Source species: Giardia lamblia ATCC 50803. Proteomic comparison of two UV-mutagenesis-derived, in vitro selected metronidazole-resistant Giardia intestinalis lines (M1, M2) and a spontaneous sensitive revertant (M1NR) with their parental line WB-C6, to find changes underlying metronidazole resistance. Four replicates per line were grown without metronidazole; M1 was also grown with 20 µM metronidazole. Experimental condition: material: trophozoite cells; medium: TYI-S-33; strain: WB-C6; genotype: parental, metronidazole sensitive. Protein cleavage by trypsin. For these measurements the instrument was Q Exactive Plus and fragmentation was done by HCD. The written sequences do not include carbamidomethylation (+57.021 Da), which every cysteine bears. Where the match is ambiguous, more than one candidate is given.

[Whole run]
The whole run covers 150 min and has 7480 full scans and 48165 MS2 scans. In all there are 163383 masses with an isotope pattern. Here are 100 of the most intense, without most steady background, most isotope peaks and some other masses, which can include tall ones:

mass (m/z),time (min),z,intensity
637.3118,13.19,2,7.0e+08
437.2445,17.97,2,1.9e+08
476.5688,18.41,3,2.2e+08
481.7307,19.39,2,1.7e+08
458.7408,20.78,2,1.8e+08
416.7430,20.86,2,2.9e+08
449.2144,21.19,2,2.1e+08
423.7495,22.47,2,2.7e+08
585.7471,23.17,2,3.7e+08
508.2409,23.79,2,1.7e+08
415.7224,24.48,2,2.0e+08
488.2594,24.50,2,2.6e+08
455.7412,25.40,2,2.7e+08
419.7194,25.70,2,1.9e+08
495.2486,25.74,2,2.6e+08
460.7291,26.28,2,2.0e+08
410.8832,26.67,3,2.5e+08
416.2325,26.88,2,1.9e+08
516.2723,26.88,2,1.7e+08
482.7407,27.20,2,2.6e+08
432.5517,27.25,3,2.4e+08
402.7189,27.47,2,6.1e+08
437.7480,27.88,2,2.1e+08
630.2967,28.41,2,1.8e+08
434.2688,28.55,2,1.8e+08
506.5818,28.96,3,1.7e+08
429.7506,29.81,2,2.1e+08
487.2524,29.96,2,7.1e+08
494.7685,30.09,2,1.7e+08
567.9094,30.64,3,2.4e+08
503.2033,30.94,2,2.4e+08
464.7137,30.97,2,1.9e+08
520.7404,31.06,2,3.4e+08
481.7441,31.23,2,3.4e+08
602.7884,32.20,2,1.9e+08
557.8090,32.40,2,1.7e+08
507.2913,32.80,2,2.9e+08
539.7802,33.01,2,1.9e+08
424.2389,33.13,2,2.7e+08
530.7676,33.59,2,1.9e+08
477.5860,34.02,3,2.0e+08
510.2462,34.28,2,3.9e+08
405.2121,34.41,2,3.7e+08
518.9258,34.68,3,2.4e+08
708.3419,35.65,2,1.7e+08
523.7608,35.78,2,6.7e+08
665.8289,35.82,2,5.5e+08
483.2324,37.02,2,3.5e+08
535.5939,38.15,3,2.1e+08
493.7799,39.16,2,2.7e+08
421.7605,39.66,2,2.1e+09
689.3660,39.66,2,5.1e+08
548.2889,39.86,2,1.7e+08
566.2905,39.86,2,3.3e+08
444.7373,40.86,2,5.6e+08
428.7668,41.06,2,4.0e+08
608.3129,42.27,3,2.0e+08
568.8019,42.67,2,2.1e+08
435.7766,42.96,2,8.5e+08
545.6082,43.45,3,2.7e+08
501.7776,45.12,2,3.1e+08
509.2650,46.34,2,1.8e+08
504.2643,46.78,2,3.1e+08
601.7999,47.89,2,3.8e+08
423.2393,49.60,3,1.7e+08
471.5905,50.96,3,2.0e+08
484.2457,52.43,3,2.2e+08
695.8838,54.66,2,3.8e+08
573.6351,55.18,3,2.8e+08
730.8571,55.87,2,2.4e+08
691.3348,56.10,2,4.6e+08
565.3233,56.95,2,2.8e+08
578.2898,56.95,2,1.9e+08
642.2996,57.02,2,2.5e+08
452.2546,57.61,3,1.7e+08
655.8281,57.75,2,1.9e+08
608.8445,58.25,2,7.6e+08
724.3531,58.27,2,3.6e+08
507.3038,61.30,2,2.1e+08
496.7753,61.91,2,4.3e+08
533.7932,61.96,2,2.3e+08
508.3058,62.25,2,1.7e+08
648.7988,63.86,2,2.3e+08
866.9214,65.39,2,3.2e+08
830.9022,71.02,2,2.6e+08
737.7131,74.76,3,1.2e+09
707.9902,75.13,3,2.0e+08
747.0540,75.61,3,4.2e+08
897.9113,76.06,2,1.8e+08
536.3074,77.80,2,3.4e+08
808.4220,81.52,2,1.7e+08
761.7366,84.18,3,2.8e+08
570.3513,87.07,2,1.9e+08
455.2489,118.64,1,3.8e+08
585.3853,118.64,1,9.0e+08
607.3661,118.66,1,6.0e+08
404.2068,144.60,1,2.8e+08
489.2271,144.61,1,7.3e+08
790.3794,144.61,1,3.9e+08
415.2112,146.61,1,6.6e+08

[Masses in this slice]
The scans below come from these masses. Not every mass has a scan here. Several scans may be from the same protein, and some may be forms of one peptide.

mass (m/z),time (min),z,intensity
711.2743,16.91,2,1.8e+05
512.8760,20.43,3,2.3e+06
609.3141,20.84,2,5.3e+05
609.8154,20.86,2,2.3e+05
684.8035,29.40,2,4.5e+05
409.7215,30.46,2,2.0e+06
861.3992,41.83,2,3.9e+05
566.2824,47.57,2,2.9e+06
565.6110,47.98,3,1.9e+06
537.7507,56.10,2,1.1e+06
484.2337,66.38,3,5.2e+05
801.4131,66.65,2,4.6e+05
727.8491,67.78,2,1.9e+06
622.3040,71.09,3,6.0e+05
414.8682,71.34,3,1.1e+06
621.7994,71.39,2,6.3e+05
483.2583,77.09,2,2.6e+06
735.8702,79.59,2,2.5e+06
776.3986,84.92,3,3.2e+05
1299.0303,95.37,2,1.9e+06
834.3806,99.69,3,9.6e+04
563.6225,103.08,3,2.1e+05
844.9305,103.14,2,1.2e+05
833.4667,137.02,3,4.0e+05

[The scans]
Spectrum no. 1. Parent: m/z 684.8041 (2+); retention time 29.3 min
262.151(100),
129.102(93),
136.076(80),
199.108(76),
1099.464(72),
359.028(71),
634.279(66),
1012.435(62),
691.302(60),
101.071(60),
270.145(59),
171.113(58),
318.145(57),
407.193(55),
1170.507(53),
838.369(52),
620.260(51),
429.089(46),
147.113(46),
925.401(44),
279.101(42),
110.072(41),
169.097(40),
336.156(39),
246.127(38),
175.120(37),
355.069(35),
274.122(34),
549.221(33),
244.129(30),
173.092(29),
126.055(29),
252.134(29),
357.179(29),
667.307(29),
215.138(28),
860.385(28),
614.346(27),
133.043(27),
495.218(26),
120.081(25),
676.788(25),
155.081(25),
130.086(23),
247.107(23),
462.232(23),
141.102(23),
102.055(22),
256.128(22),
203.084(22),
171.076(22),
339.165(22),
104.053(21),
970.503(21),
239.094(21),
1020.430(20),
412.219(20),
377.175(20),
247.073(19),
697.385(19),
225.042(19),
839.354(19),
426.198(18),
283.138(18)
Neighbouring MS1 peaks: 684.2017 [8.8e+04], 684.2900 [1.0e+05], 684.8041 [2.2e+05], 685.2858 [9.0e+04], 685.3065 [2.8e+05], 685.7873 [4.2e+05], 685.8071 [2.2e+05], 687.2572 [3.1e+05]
Identified fragments:
y1	175.120
y2	262.151
y3	377.175
y5	549.221
y6	620.260
y7	691.302
y8	838.369
y9	925.401
y10	1012.435
y11	1099.464
y12	1170.507
y13 2+	634.279
b2	199.108
b3	270.145
b4	357.179
b3-H2O	252.134
b4-H2O	339.165
b5-H2O	426.198
a2	171.113
PAS internal	256.128
imm F	120.081
Suggested sequence: TPASSSFAAGDDSR (0.99)
Protein: Uncharacterized protein (GL50803_0016731, A8B617)

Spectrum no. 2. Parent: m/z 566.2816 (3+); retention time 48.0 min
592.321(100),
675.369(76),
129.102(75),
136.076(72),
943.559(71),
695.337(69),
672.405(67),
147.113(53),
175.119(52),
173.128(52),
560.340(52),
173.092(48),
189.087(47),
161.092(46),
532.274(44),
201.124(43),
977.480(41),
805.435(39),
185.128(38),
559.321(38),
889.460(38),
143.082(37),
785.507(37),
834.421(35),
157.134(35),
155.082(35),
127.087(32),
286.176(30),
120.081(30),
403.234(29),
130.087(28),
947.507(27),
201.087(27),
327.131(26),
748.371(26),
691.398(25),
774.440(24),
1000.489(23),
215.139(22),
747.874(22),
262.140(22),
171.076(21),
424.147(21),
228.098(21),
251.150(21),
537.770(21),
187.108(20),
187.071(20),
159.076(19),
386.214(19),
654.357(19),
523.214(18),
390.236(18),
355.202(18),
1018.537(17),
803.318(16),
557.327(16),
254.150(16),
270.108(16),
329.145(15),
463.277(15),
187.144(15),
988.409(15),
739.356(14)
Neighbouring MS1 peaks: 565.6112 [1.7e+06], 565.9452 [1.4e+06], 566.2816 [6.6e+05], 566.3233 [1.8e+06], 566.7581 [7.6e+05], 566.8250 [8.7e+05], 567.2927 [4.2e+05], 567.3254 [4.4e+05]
Identified fragments:
y1	175.119
y3	403.234
y4	532.274
y5	695.337
y12 2+	747.874
b2	201.087
b6	654.357
b9	1000.489
y12-NH3 2+	739.356
a2	173.092
a3	286.176
imm Y	136.076
y12 2+ M+1	748.371
Suggested sequence: AELRPSMSQYEVER picked at isotope +2 (0.70)
Protein: Transglutaminase/protease (GL50803_0016817, A8BDW4), if the peptide is right

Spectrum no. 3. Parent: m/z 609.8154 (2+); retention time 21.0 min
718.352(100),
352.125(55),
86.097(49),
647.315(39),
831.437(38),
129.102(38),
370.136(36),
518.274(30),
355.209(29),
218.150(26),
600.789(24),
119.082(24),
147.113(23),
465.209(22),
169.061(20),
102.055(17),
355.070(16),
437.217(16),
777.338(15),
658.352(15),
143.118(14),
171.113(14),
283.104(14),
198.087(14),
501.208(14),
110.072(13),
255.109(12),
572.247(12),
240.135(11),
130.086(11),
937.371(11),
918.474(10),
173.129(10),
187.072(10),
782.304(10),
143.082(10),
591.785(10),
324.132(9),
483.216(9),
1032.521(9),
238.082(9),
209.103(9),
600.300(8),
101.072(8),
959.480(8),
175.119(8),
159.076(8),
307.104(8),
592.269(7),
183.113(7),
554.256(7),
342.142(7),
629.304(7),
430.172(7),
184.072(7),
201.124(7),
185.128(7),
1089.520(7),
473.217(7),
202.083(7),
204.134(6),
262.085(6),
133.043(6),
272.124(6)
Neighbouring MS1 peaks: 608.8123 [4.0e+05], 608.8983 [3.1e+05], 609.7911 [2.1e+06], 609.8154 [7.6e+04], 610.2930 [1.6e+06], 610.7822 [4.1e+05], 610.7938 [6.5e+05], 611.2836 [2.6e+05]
Identified fragments:
y1	175.119
y6	658.352
y9	959.480
b2-H2O	240.135
parent-NH3 2+	600.300
imm L/I	86.097
imm E	102.055
Suggested sequence: KEEATPADLSR picked at isotope +2 (0.55)
Protein: Uncharacterized protein (GL50803_0016731, A8B617), if the peptide is right

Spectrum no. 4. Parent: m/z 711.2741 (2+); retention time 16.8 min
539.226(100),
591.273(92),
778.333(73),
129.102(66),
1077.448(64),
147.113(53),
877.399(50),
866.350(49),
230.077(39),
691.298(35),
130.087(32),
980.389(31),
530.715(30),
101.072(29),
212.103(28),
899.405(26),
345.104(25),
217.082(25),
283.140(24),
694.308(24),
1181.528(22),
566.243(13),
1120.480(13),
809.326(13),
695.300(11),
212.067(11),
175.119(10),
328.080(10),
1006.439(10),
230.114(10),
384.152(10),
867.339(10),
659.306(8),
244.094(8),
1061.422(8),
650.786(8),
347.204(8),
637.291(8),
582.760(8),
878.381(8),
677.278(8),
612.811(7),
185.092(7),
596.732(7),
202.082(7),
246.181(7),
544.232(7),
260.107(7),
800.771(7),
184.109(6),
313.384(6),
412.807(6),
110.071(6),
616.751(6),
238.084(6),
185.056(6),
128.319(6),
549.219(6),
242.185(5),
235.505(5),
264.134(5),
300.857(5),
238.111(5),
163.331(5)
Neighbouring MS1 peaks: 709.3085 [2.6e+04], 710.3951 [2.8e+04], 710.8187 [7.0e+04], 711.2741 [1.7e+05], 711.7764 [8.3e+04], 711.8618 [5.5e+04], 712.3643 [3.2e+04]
Identified fragments:
y1	147.113
y2	246.181
y4	566.243
y6	809.326
y7	866.350
y8	980.389
y9	1077.448
y9 2+	539.226
b2	230.077
b3	345.104
y1-H2O	129.102
y1-NH3	130.087
y4-NH3	549.219
y5-NH3	677.278
y9-NH3 2+	530.715
b2-H2O	212.067
b3-NH3	328.080
a2	202.082
PN-CO internal	184.109
PN internal	212.103
DQ internal	244.094
CV internal	260.107
DPNG internal	384.152
imm Q	101.072
Suggested sequence: DNDPNGDQCCVK (0.99)
Protein: dual-specificity kinase (GL50803_0017417, A8BDE8)

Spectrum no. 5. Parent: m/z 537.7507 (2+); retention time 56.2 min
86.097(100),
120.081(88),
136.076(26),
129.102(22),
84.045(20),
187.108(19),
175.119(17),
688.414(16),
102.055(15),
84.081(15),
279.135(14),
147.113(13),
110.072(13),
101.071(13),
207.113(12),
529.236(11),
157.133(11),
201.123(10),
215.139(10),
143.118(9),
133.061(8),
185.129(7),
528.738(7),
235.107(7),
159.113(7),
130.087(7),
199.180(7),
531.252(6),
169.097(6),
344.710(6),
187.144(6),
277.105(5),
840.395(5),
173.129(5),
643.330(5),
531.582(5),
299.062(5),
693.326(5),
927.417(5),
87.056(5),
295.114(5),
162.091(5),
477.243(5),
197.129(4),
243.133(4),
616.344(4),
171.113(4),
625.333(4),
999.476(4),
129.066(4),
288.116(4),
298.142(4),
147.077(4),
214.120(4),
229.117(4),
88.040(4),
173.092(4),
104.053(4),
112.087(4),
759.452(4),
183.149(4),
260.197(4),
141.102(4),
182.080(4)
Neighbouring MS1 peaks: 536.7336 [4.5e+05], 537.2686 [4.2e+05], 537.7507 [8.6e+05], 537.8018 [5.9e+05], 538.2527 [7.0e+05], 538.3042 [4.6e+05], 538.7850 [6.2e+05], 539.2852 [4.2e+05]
Identified fragments:
y1	147.113
y6	693.326
y7	840.395
y8	927.417
b2	235.107
y1-H2O	129.102
y1-NH3	130.087
a2	207.113
parent-H2O 2+	528.738
parent-NH3 2+	529.236
imm E-H2O	84.045
imm K-NH3	84.081
imm N	87.056
imm E	102.055
imm M	104.053
imm F	120.081
Suggested sequence: FSFNATMEK (0.99)
Protein: Transglutaminase/protease (GL50803_0016817, A8BDW4)

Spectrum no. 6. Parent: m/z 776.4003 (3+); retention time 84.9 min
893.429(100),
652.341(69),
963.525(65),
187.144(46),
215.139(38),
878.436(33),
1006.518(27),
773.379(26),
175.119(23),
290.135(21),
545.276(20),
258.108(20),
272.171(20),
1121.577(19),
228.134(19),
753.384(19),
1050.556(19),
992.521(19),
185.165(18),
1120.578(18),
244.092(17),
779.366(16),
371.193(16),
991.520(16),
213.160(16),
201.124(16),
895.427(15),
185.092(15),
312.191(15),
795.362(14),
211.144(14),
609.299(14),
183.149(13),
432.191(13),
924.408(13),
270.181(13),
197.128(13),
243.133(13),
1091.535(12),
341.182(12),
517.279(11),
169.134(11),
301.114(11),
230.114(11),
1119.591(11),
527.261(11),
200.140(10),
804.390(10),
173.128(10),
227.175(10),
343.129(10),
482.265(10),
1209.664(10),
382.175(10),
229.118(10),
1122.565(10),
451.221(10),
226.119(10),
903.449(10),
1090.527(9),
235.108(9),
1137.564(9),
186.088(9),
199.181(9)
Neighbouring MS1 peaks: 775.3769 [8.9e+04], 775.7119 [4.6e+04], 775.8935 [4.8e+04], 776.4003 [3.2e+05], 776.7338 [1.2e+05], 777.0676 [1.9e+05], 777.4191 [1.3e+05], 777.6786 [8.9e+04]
Identified fragments:
y1	175.119
y2	272.171
y6	652.341
y7	753.384
y9	963.525
y9 2+	482.265
y10	1050.556
b2	215.139
y15-H2O 2+	804.390
b2-H2O	197.128
b4-H2O	371.193
a2	187.144
DNA internal	301.114
PLT internal	312.191
Suggested sequence: TLSSITVFQDNASPLTPGPEPR (0.90)
Protein: Uncharacterized protein (GL50803_00112489, A8B9K5)

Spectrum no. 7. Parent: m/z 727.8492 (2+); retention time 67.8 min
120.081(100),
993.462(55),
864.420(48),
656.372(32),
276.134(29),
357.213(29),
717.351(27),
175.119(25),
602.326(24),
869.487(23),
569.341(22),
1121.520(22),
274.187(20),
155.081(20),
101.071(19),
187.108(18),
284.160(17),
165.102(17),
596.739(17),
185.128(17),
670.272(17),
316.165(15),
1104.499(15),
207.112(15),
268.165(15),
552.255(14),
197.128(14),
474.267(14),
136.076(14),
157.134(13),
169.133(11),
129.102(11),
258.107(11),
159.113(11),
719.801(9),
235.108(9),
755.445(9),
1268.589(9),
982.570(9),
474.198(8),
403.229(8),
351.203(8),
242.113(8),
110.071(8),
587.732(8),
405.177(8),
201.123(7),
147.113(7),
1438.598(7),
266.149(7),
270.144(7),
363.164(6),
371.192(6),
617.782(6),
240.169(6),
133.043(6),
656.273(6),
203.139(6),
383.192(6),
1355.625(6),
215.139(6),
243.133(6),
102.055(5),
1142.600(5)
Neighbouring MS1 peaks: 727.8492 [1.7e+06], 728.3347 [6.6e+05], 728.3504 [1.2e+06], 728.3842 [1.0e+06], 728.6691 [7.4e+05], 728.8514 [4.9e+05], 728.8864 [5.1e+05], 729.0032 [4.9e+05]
Identified fragments:
y1	175.119
y2	274.187
y3	403.229
y4	474.267
y5	602.326
y6	717.351
y7	864.420
y8	993.462
y9	1121.520
y10	1268.589
y11	1355.625
b2	187.108
y9-NH3	1104.499
y9-H2O 2+	552.255
b3-H2O	316.165
a2	159.113
SF-CO internal	207.112
SF internal	235.108
QE internal	258.107
FQ internal	276.134
SFQ internal	363.164
FQE internal	405.177
imm Q	101.071
imm E	102.055
imm F	120.081
Suggested sequence: VSFQEFDQAEVR (0.99)
Protein: Transglutaminase/protease (GL50803_0016817, A8BDW4)

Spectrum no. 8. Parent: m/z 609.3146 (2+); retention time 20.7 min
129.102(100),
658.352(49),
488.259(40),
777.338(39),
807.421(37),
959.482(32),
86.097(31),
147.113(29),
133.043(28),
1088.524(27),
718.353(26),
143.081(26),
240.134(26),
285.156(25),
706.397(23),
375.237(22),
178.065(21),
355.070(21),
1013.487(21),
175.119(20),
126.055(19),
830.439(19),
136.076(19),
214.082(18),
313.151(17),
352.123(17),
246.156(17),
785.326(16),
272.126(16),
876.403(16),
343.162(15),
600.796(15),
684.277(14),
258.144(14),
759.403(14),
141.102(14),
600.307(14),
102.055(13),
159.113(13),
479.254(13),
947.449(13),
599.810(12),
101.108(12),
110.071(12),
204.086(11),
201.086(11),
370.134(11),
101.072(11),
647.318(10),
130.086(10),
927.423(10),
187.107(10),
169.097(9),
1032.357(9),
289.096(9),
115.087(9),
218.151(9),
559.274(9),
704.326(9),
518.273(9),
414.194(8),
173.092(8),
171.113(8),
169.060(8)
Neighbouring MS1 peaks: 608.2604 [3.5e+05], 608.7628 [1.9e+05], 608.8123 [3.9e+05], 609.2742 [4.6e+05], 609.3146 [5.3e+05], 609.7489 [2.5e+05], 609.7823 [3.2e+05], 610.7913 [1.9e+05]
Identified fragments:
y1	175.119
y3	375.237
y6	658.352
y7	759.403
y8	830.439
y9	959.482
y10	1088.524
b2	258.144
b5	559.274
b2-H2O	240.134
a1	101.108
parent-H2O 2+	599.810
parent-NH3 2+	600.307
imm L/I	86.097
imm E	102.055
Suggested sequence: KEEATPADLSR picked at isotope +1 (0.90) / KEEATPADISR picked at isotope +1 (0.05)
Protein: Uncharacterized protein (GL50803_0016731, A8B617)

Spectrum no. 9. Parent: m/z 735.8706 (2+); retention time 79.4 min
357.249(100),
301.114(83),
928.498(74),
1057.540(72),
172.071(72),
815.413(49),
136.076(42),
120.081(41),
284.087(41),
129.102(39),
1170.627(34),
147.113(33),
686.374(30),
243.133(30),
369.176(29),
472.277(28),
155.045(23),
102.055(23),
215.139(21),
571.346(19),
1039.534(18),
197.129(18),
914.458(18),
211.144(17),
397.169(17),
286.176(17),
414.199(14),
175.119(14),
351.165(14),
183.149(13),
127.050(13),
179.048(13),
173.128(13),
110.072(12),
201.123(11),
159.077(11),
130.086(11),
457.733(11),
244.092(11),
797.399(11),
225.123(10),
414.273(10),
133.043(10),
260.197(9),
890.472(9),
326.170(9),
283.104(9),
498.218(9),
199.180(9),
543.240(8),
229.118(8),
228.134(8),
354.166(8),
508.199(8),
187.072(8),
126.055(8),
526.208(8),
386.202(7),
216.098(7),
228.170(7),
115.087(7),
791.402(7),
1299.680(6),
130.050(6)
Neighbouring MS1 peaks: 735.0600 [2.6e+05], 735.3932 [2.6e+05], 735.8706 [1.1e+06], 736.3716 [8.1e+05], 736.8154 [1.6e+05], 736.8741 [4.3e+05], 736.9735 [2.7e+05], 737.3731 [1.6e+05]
Identified fragments:
y1	147.113
y2	260.197
y3	357.249
y4	472.277
y5	571.346
y6	686.374
y7	815.413
y8	928.498
y9	1057.540
y10	1170.627
b2	172.071
b3	301.114
b4	414.199
b5	543.240
y1-H2O	129.102
y1-NH3	130.086
y7-H2O	797.399
y9-H2O	1039.534
b2-NH3	155.045
b3-H2O	283.104
b3-NH3	284.087
b4-NH3	397.169
a4	386.202
PL-CO internal	183.149
PL internal	211.144
EL-CO internal	215.139
NE-CO internal	216.098
EL-H2O internal	225.123
EL internal	243.133
NE internal	244.092
DPL internal	326.170
imm E	102.055
Suggested sequence: GNELELEDVDPLK (0.99)
Protein: Uncharacterized protein (GL50803_0016731, A8B617)

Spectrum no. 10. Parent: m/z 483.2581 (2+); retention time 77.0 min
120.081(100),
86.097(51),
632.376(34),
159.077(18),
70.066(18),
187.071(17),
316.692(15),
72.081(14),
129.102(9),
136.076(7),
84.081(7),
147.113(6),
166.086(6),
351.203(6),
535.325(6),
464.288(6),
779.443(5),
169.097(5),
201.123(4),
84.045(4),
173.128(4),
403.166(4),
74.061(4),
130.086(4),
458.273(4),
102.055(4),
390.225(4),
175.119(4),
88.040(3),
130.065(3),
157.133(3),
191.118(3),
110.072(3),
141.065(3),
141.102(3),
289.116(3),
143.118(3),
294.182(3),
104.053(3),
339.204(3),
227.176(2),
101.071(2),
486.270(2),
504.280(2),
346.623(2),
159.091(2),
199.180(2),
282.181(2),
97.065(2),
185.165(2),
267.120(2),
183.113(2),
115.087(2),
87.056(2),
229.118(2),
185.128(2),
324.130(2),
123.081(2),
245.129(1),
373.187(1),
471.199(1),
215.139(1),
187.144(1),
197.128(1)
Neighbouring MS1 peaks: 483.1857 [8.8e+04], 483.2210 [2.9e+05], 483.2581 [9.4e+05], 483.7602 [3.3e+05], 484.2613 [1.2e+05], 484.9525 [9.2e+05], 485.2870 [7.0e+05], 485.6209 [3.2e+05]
Identified fragments:
y1	147.113
y2	294.182
y3	351.203
y4	464.288
y5	535.325
y6	632.376
y6 2+	316.692
y7	779.443
y7 2+	390.225
b2	187.071
y1-H2O	129.102
y1-NH3	130.086
a1	88.040
a2	159.077
PA-CO internal	141.102
AL-CO internal	157.133
PA internal	169.097
AL internal	185.128
FP internal	245.129
PAL internal	282.181
PALG internal	339.204
PALGF internal	486.270
imm P	70.066
imm K-NH3	84.081
imm L/I	86.097
imm F	120.081
Suggested sequence: DAFPALGFK (0.99)
Protein: Transglutaminase/protease (GL50803_0016817, A8BDW4)

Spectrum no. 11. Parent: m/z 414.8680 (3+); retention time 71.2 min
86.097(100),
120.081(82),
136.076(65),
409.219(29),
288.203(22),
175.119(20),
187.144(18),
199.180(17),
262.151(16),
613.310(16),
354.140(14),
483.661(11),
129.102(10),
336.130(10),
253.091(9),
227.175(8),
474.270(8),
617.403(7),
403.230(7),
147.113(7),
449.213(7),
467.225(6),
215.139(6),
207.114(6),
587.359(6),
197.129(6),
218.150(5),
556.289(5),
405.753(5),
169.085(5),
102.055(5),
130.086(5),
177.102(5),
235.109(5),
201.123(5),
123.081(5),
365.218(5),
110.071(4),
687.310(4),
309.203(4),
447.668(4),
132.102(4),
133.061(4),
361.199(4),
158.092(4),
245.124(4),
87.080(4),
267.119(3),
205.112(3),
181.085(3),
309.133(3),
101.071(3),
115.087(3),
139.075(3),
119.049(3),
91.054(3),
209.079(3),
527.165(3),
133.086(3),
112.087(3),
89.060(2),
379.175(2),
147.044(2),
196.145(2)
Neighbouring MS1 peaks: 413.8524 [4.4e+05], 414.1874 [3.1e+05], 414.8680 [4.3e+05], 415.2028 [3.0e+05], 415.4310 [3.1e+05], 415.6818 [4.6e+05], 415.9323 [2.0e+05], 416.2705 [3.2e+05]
Identified fragments:
y1	175.119
y2	262.151
y3	409.219
y3 2+	205.112
y4	556.289
y5	613.310
b2	253.091
b3	354.140
b4	467.225
b6	687.310
y1-NH3	158.092
y2-NH3	245.124
b3-H2O	336.130
b4-H2O	449.213
TI-CO internal	187.144
TI-H2O internal	197.129
FS-CO internal	207.114
TI internal	215.139
FS internal	235.109
imm L/I	86.097
imm H	110.071
imm R-NH3	112.087
imm F	120.081
imm Y	136.076
Suggested sequence: DHTIYGFFSR (0.99)
Protein: Transglutaminase/protease (GL50803_0016817, A8BDW4)

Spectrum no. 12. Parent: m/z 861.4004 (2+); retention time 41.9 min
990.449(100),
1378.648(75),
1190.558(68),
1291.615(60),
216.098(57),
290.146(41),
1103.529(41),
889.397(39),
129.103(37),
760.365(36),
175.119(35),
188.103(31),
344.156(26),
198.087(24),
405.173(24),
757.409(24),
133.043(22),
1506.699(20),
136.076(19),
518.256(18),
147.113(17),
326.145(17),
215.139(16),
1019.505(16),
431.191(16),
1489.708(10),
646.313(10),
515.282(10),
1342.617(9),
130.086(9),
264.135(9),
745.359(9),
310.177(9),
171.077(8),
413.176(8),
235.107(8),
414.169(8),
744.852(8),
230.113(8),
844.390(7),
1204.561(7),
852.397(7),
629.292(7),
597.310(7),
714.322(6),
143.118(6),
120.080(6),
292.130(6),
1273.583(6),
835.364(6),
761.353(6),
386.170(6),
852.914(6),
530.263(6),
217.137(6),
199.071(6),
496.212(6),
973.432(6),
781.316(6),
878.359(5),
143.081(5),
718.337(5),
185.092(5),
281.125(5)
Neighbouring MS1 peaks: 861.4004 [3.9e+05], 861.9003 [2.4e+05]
Identified fragments:
y1	175.119
y2	290.146
y3	405.173
y4	518.256
y5	646.313
y6	760.365
y7	889.397
y8	990.449
y9	1103.529
y10	1190.558
y11	1291.615
y12	1378.648
y13	1506.699
b2	216.098
b3	344.156
b4	431.191
b11	1204.561
y5-NH3	629.292
y8-NH3	973.432
y11-H2O	1273.583
y13-H2O 2+	744.852
b2-H2O	198.087
b2-NH3	199.071
b3-H2O	326.145
b4-H2O	413.176
b4-NH3	414.169
a2	188.103
parent-H2O 2+	852.397
LT internal	215.139
TQ internal	230.113
y13-H2O 2+ M+1	745.359
Suggested sequence: NTQSTSLTENQLDDR (0.99)
Protein: Uncharacterized protein (GL50803_0016731, A8B617)

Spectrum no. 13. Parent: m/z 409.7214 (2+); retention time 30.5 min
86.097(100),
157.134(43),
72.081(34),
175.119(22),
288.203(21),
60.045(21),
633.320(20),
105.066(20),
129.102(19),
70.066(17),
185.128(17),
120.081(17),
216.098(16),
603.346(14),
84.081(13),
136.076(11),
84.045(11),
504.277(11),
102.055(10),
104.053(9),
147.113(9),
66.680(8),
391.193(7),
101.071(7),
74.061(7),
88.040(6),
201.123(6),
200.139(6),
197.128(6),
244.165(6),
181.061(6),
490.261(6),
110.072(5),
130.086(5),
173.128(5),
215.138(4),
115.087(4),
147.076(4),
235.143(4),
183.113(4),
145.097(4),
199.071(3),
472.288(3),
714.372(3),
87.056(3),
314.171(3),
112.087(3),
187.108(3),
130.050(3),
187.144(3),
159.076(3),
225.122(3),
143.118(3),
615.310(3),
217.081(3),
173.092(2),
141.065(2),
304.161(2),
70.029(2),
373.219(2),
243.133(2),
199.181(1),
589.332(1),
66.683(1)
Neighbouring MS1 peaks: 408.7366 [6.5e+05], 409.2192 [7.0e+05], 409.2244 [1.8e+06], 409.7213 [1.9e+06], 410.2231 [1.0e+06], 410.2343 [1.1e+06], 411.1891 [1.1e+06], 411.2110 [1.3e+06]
Identified fragments:
y1	175.119
y2	288.203
y4	490.261
y5	603.346
b2	216.098
y6-NH3	714.372
b2-NH3	199.071
a1	60.045
imm Q-NH3	84.045
imm L/I	86.097
imm D	88.040
imm Q	101.071
imm R-NH3	112.087
Suggested sequence: SQLSDLR (0.60)
Protein: Uncharacterized protein (GL50803_0016731, A8B617), if the peptide is right

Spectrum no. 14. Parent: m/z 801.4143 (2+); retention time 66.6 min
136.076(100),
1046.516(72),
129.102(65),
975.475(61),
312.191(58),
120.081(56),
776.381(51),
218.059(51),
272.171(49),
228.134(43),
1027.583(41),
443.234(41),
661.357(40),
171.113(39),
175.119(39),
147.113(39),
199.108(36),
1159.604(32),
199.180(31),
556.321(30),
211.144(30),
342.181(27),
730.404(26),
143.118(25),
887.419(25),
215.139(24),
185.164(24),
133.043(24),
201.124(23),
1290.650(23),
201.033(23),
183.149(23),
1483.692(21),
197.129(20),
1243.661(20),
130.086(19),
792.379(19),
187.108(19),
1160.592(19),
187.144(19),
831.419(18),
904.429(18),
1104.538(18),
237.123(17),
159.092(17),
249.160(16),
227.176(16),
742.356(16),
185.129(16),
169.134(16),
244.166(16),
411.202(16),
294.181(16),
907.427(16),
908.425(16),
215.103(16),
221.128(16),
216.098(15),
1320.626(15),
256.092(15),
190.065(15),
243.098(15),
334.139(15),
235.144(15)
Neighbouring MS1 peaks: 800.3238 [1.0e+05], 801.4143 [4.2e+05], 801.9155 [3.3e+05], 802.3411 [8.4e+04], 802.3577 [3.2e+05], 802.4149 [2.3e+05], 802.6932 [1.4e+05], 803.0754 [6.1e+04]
Identified fragments:
y1	147.113
y7	730.404
y10	1027.583
y12	1243.661
b2	171.113
b3	228.134
y1-H2O	129.102
y1-NH3	130.086
y2-NH3	201.124
a2	143.118
Suggested sequence: AVGMTDPSLLQGDVAK (0.85)
Protein: Uncharacterized protein (GL50803_0016731, A8B617)

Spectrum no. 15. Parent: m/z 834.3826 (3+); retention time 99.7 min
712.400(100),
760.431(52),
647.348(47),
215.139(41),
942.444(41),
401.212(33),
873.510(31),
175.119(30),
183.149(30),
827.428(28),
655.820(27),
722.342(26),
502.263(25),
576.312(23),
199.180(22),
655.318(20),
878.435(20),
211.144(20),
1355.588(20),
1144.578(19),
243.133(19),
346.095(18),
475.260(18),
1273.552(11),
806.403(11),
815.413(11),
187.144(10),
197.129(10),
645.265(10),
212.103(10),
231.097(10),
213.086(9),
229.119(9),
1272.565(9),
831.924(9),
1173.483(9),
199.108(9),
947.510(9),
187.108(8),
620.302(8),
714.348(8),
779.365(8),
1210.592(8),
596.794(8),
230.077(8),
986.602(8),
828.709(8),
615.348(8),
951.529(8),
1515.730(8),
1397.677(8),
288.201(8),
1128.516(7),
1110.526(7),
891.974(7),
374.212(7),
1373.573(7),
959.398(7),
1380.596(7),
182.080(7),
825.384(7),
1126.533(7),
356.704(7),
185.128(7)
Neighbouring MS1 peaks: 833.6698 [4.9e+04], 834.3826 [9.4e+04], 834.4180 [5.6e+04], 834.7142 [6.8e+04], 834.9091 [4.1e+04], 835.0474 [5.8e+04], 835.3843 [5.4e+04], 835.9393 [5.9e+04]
Identified fragments:
y1	175.119
y3	401.212
y4	502.263
y5	615.348
y6	712.400
y6 2+	356.704
y7	827.428
y8	942.444
y9	1128.516
y12 2+	722.342
b2	243.133
b7	959.398
b9	1173.483
b10	1272.565
y9-H2O	1110.526
y11-H2O 2+	655.820
b11-H2O	1355.588
a2	215.139
parent-NH3 3+	828.709
PL-CO internal	183.149
TP internal	199.108
PL internal	211.144
DP internal	213.086
Suggested sequence: LEDDWYHVDVTWDDPLTPER (0.99)
Protein: Transglutaminase/protease (GL50803_0016817, A8BDW4)

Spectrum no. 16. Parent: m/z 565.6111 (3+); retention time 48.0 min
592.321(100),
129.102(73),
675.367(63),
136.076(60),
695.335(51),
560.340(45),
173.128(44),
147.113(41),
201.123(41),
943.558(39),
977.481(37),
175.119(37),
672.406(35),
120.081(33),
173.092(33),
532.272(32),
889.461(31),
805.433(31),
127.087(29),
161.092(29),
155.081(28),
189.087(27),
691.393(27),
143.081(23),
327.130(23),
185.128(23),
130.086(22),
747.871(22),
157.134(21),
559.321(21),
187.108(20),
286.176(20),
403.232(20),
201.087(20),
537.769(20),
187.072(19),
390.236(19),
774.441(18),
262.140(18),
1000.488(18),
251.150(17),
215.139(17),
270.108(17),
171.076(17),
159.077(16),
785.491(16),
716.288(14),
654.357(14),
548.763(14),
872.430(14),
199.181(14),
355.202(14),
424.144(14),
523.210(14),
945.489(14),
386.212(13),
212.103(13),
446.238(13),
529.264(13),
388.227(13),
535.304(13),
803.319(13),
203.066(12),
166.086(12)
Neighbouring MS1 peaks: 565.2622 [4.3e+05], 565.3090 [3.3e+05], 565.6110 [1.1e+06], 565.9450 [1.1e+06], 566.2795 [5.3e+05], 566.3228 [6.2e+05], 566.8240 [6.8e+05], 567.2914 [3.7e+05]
Identified fragments:
y1	175.119
y3	403.232
y4	532.272
y5	695.335
y12 2+	747.871
b2	201.087
b6	654.357
b8	872.430
b9	1000.488
a2	173.092
a3	286.176
imm Y	136.076
Suggested sequence: AELRPSMSQYEVER (0.99)
Protein: Transglutaminase/protease (GL50803_0016817, A8BDW4)

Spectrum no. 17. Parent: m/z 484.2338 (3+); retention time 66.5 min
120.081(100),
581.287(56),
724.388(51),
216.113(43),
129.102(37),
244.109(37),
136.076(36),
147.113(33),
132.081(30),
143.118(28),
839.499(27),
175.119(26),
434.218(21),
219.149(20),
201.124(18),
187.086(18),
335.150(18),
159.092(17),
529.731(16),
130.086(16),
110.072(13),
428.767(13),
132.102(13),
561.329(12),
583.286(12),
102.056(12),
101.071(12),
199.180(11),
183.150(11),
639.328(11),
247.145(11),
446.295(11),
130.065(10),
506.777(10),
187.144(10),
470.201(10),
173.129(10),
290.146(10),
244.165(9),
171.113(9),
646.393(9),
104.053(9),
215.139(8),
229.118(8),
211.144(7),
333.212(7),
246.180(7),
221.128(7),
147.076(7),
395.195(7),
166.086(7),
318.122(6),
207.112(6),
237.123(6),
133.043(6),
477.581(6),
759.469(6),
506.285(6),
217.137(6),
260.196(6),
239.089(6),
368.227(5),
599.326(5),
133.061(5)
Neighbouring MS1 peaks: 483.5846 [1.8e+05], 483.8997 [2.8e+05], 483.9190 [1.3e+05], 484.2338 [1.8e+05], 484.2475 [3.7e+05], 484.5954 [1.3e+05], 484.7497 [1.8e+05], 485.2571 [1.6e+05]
Identified fragments:
y1	175.119
y2	335.150
y3	434.218
y4	581.287
y2-NH3	318.122
imm F	120.081
imm C(cam)	133.043
imm Y	136.076
Suggested sequence: FKYDDSIFVCR picked at isotope +1 (0.80)
Protein: Transglutaminase/protease (GL50803_0016817, A8BDW4), if the peptide is right

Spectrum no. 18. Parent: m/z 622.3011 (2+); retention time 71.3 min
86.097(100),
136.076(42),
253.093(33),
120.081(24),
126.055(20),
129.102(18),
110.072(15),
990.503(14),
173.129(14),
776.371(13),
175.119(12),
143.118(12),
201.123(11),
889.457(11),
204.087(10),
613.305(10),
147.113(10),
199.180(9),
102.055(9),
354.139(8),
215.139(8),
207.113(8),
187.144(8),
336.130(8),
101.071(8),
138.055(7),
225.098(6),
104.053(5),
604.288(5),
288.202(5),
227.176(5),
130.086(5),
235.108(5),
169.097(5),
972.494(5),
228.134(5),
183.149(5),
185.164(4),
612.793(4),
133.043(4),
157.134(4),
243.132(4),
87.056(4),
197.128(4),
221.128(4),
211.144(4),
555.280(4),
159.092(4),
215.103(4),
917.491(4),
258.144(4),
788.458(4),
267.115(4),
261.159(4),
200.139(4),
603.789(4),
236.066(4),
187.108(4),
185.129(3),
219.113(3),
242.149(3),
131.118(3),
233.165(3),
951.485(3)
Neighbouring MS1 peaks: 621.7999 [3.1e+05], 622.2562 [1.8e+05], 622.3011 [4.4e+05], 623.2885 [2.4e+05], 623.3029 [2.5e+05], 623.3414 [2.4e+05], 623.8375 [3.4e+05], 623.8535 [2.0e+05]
Identified fragments:
y1	175.119
y5	613.305
y6	776.371
y7	889.457
y8	990.503
b2	253.093
b3	354.139
y8-H2O	972.494
y9-H2O 2+	555.280
b3-H2O	336.130
a2	225.098
parent-H2O 2+	612.793
TI-CO internal	187.144
TI-H2O internal	197.128
FS-CO internal	207.113
TI internal	215.139
FS internal	235.108
imm L/I	86.097
imm H	110.072
imm F	120.081
imm Y	136.076
Suggested sequence: DHTIYGFFSR picked at isotope +1 (0.99)
Protein: Transglutaminase/protease (GL50803_0016817, A8BDW4)

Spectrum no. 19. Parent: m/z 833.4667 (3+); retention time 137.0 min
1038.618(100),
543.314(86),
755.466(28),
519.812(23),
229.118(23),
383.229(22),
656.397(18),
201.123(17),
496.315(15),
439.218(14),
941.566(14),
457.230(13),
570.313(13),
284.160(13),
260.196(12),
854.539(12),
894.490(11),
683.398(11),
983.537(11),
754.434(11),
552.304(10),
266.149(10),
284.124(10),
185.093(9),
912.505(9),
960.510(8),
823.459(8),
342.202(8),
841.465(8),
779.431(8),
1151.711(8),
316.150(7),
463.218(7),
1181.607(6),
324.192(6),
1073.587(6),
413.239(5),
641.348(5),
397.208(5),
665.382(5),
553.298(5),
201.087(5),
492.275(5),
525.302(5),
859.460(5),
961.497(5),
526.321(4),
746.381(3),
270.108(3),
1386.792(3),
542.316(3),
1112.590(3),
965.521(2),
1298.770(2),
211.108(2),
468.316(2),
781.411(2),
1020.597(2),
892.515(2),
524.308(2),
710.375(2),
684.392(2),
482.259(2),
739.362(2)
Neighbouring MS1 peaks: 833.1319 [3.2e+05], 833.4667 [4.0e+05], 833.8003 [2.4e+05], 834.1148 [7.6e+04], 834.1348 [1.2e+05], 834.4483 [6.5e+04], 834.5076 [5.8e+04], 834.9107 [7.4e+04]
Identified fragments:
y2	260.196
y5	543.314
y6	656.397
y7	755.466
y8	854.539
y9	941.566
y10	1038.618
y10 2+	519.812
y11	1151.711
y12	1298.770
b2	229.118
b3	342.202
b4	457.230
b5	570.313
b6	683.398
b7	754.434
b8	841.465
b9	912.505
b10	983.537
b11	1112.590
y5-H2O	525.302
b2-H2O	211.108
b3-H2O	324.192
b4-H2O	439.218
b5-H2O	552.304
b6-H2O	665.382
b8-H2O	823.459
b9-H2O	894.490
b10-H2O	965.521
b12-H2O	1181.607
a2	201.123
a5	542.316
PS internal	185.093
AE internal	201.087
PSV-H2O internal	266.149
PAD internal	284.124
PSV internal	284.160
PSVV internal	383.229
IPAD internal	397.208
DILA internal	413.239
PSVVI internal	496.315
Suggested sequence: EVIDILASAAESFLPSVVIPADLK picked at isotope +1 (0.99)
Protein: Transglutaminase/protease (GL50803_0016817, A8BDW4)

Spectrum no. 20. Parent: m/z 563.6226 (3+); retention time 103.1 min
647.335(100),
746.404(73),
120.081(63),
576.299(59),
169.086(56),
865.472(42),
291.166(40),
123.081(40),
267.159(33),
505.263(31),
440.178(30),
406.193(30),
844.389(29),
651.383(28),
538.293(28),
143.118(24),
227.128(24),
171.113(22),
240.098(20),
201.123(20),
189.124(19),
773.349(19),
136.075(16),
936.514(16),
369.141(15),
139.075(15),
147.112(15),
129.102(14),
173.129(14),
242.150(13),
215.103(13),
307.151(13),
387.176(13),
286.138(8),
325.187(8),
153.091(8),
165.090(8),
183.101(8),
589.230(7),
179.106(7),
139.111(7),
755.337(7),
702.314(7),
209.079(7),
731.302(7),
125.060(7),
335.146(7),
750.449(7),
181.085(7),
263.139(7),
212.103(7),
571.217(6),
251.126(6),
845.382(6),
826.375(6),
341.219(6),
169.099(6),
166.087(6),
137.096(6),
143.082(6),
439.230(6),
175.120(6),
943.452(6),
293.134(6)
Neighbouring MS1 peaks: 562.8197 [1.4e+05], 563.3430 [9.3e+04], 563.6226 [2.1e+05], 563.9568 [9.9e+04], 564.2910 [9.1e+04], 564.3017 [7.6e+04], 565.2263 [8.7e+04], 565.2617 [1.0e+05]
Identified fragments:
y1	147.112
y3	291.166
y4	406.193
y5	505.263
y6	576.299
y7	647.335
y8	746.404
b5	589.230
b6	702.314
b7	773.349
b8	844.389
b9	943.452
y1-H2O	129.102
b2-H2O	240.098
b3-H2O	369.141
b4-H2O	440.178
b5-H2O	571.217
b7-H2O	755.337
b8-H2O	826.375
AA internal	143.082
AV-CO internal	143.118
AV internal	171.113
VD internal	215.103
AAV internal	242.150
AVD internal	286.138
AAVV internal	341.219
Suggested sequence: EQEAMIAAVVAAVDSGK (0.99)
Protein: Transglutaminase/protease (GL50803_0016817, A8BDW4)

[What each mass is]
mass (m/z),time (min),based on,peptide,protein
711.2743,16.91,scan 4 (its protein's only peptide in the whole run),DNDPNGDQCCVK,dual-specificity kinase (A8BDE8) (rests on one peptide)
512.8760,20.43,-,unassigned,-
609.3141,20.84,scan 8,KEEATPADLSR picked at isotope +1,Uncharacterized protein (A8B617)
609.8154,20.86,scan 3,KEEATPADLSR picked at isotope +2 (uncertain),"Uncharacterized protein (A8B617), if the peptide is right"
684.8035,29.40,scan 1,TPASSSFAAGDDSR,Uncharacterized protein (A8B617)
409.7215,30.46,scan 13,SQLSDLR (uncertain),"Uncharacterized protein (A8B617), if the peptide is right"
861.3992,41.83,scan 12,NTQSTSLTENQLDDR,Uncharacterized protein (A8B617)
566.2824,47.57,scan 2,AELRPSMSQYEVER picked at isotope +2 (uncertain),"Transglutaminase/protease (A8BDW4), if the peptide is right"
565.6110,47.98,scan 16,AELRPSMSQYEVER,Transglutaminase/protease (A8BDW4)
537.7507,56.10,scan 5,FSFNATMEK,Transglutaminase/protease (A8BDW4)
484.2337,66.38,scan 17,FKYDDSIFVCR picked at isotope +1 (uncertain),"Transglutaminase/protease (A8BDW4), if the peptide is right"
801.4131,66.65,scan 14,AVGMTDPSLLQGDVAK,Uncharacterized protein (A8B617)
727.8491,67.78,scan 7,VSFQEFDQAEVR,Transglutaminase/protease (A8BDW4)
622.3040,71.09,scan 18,DHTIYGFFSR picked at isotope +1,Transglutaminase/protease (A8BDW4)
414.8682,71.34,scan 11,DHTIYGFFSR,Transglutaminase/protease (A8BDW4)
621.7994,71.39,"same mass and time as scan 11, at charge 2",DHTIYGFFSR,Transglutaminase/protease (A8BDW4)
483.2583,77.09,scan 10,DAFPALGFK,Transglutaminase/protease (A8BDW4)
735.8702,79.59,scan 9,GNELELEDVDPLK,Uncharacterized protein (A8B617)
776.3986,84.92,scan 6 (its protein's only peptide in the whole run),TLSSITVFQDNASPLTPGPEPR,Uncharacterized protein (A8B9K5) (rests on one peptide)
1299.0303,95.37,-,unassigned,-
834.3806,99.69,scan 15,LEDDWYHVDVTWDDPLTPER,Transglutaminase/protease (A8BDW4)
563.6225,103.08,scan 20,EQEAMIAAVVAAVDSGK,Transglutaminase/protease (A8BDW4)
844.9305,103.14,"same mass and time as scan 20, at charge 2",EQEAMIAAVVAAVDSGK,Transglutaminase/protease (A8BDW4)
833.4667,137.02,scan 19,EVIDILASAAESFLPSVVIPADLK picked at isotope +1,Transglutaminase/protease (A8BDW4)

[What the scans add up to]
- Scans 1, 8, 9, 12 and 14: 5 peptides of Uncharacterized protein (GL50803_0016731, A8B617). These scans cover residues 222-235, 754-766, 840-855, 890-900 and 962-976 of its 3049 residues. Scans 3 and 13 may belong here too.
- Scans 5, 7, 10, 11, 15, 16, 18, 19 and 20: 8 peptides of Transglutaminase/protease (GL50803_0016817, A8BDW4). These scans cover residues 27-50, 88-99, 114-127, 152-161, 203-222, 347-355, 377-393 and 404-412 of its 457 residues. Scans 2 and 17 may belong here too.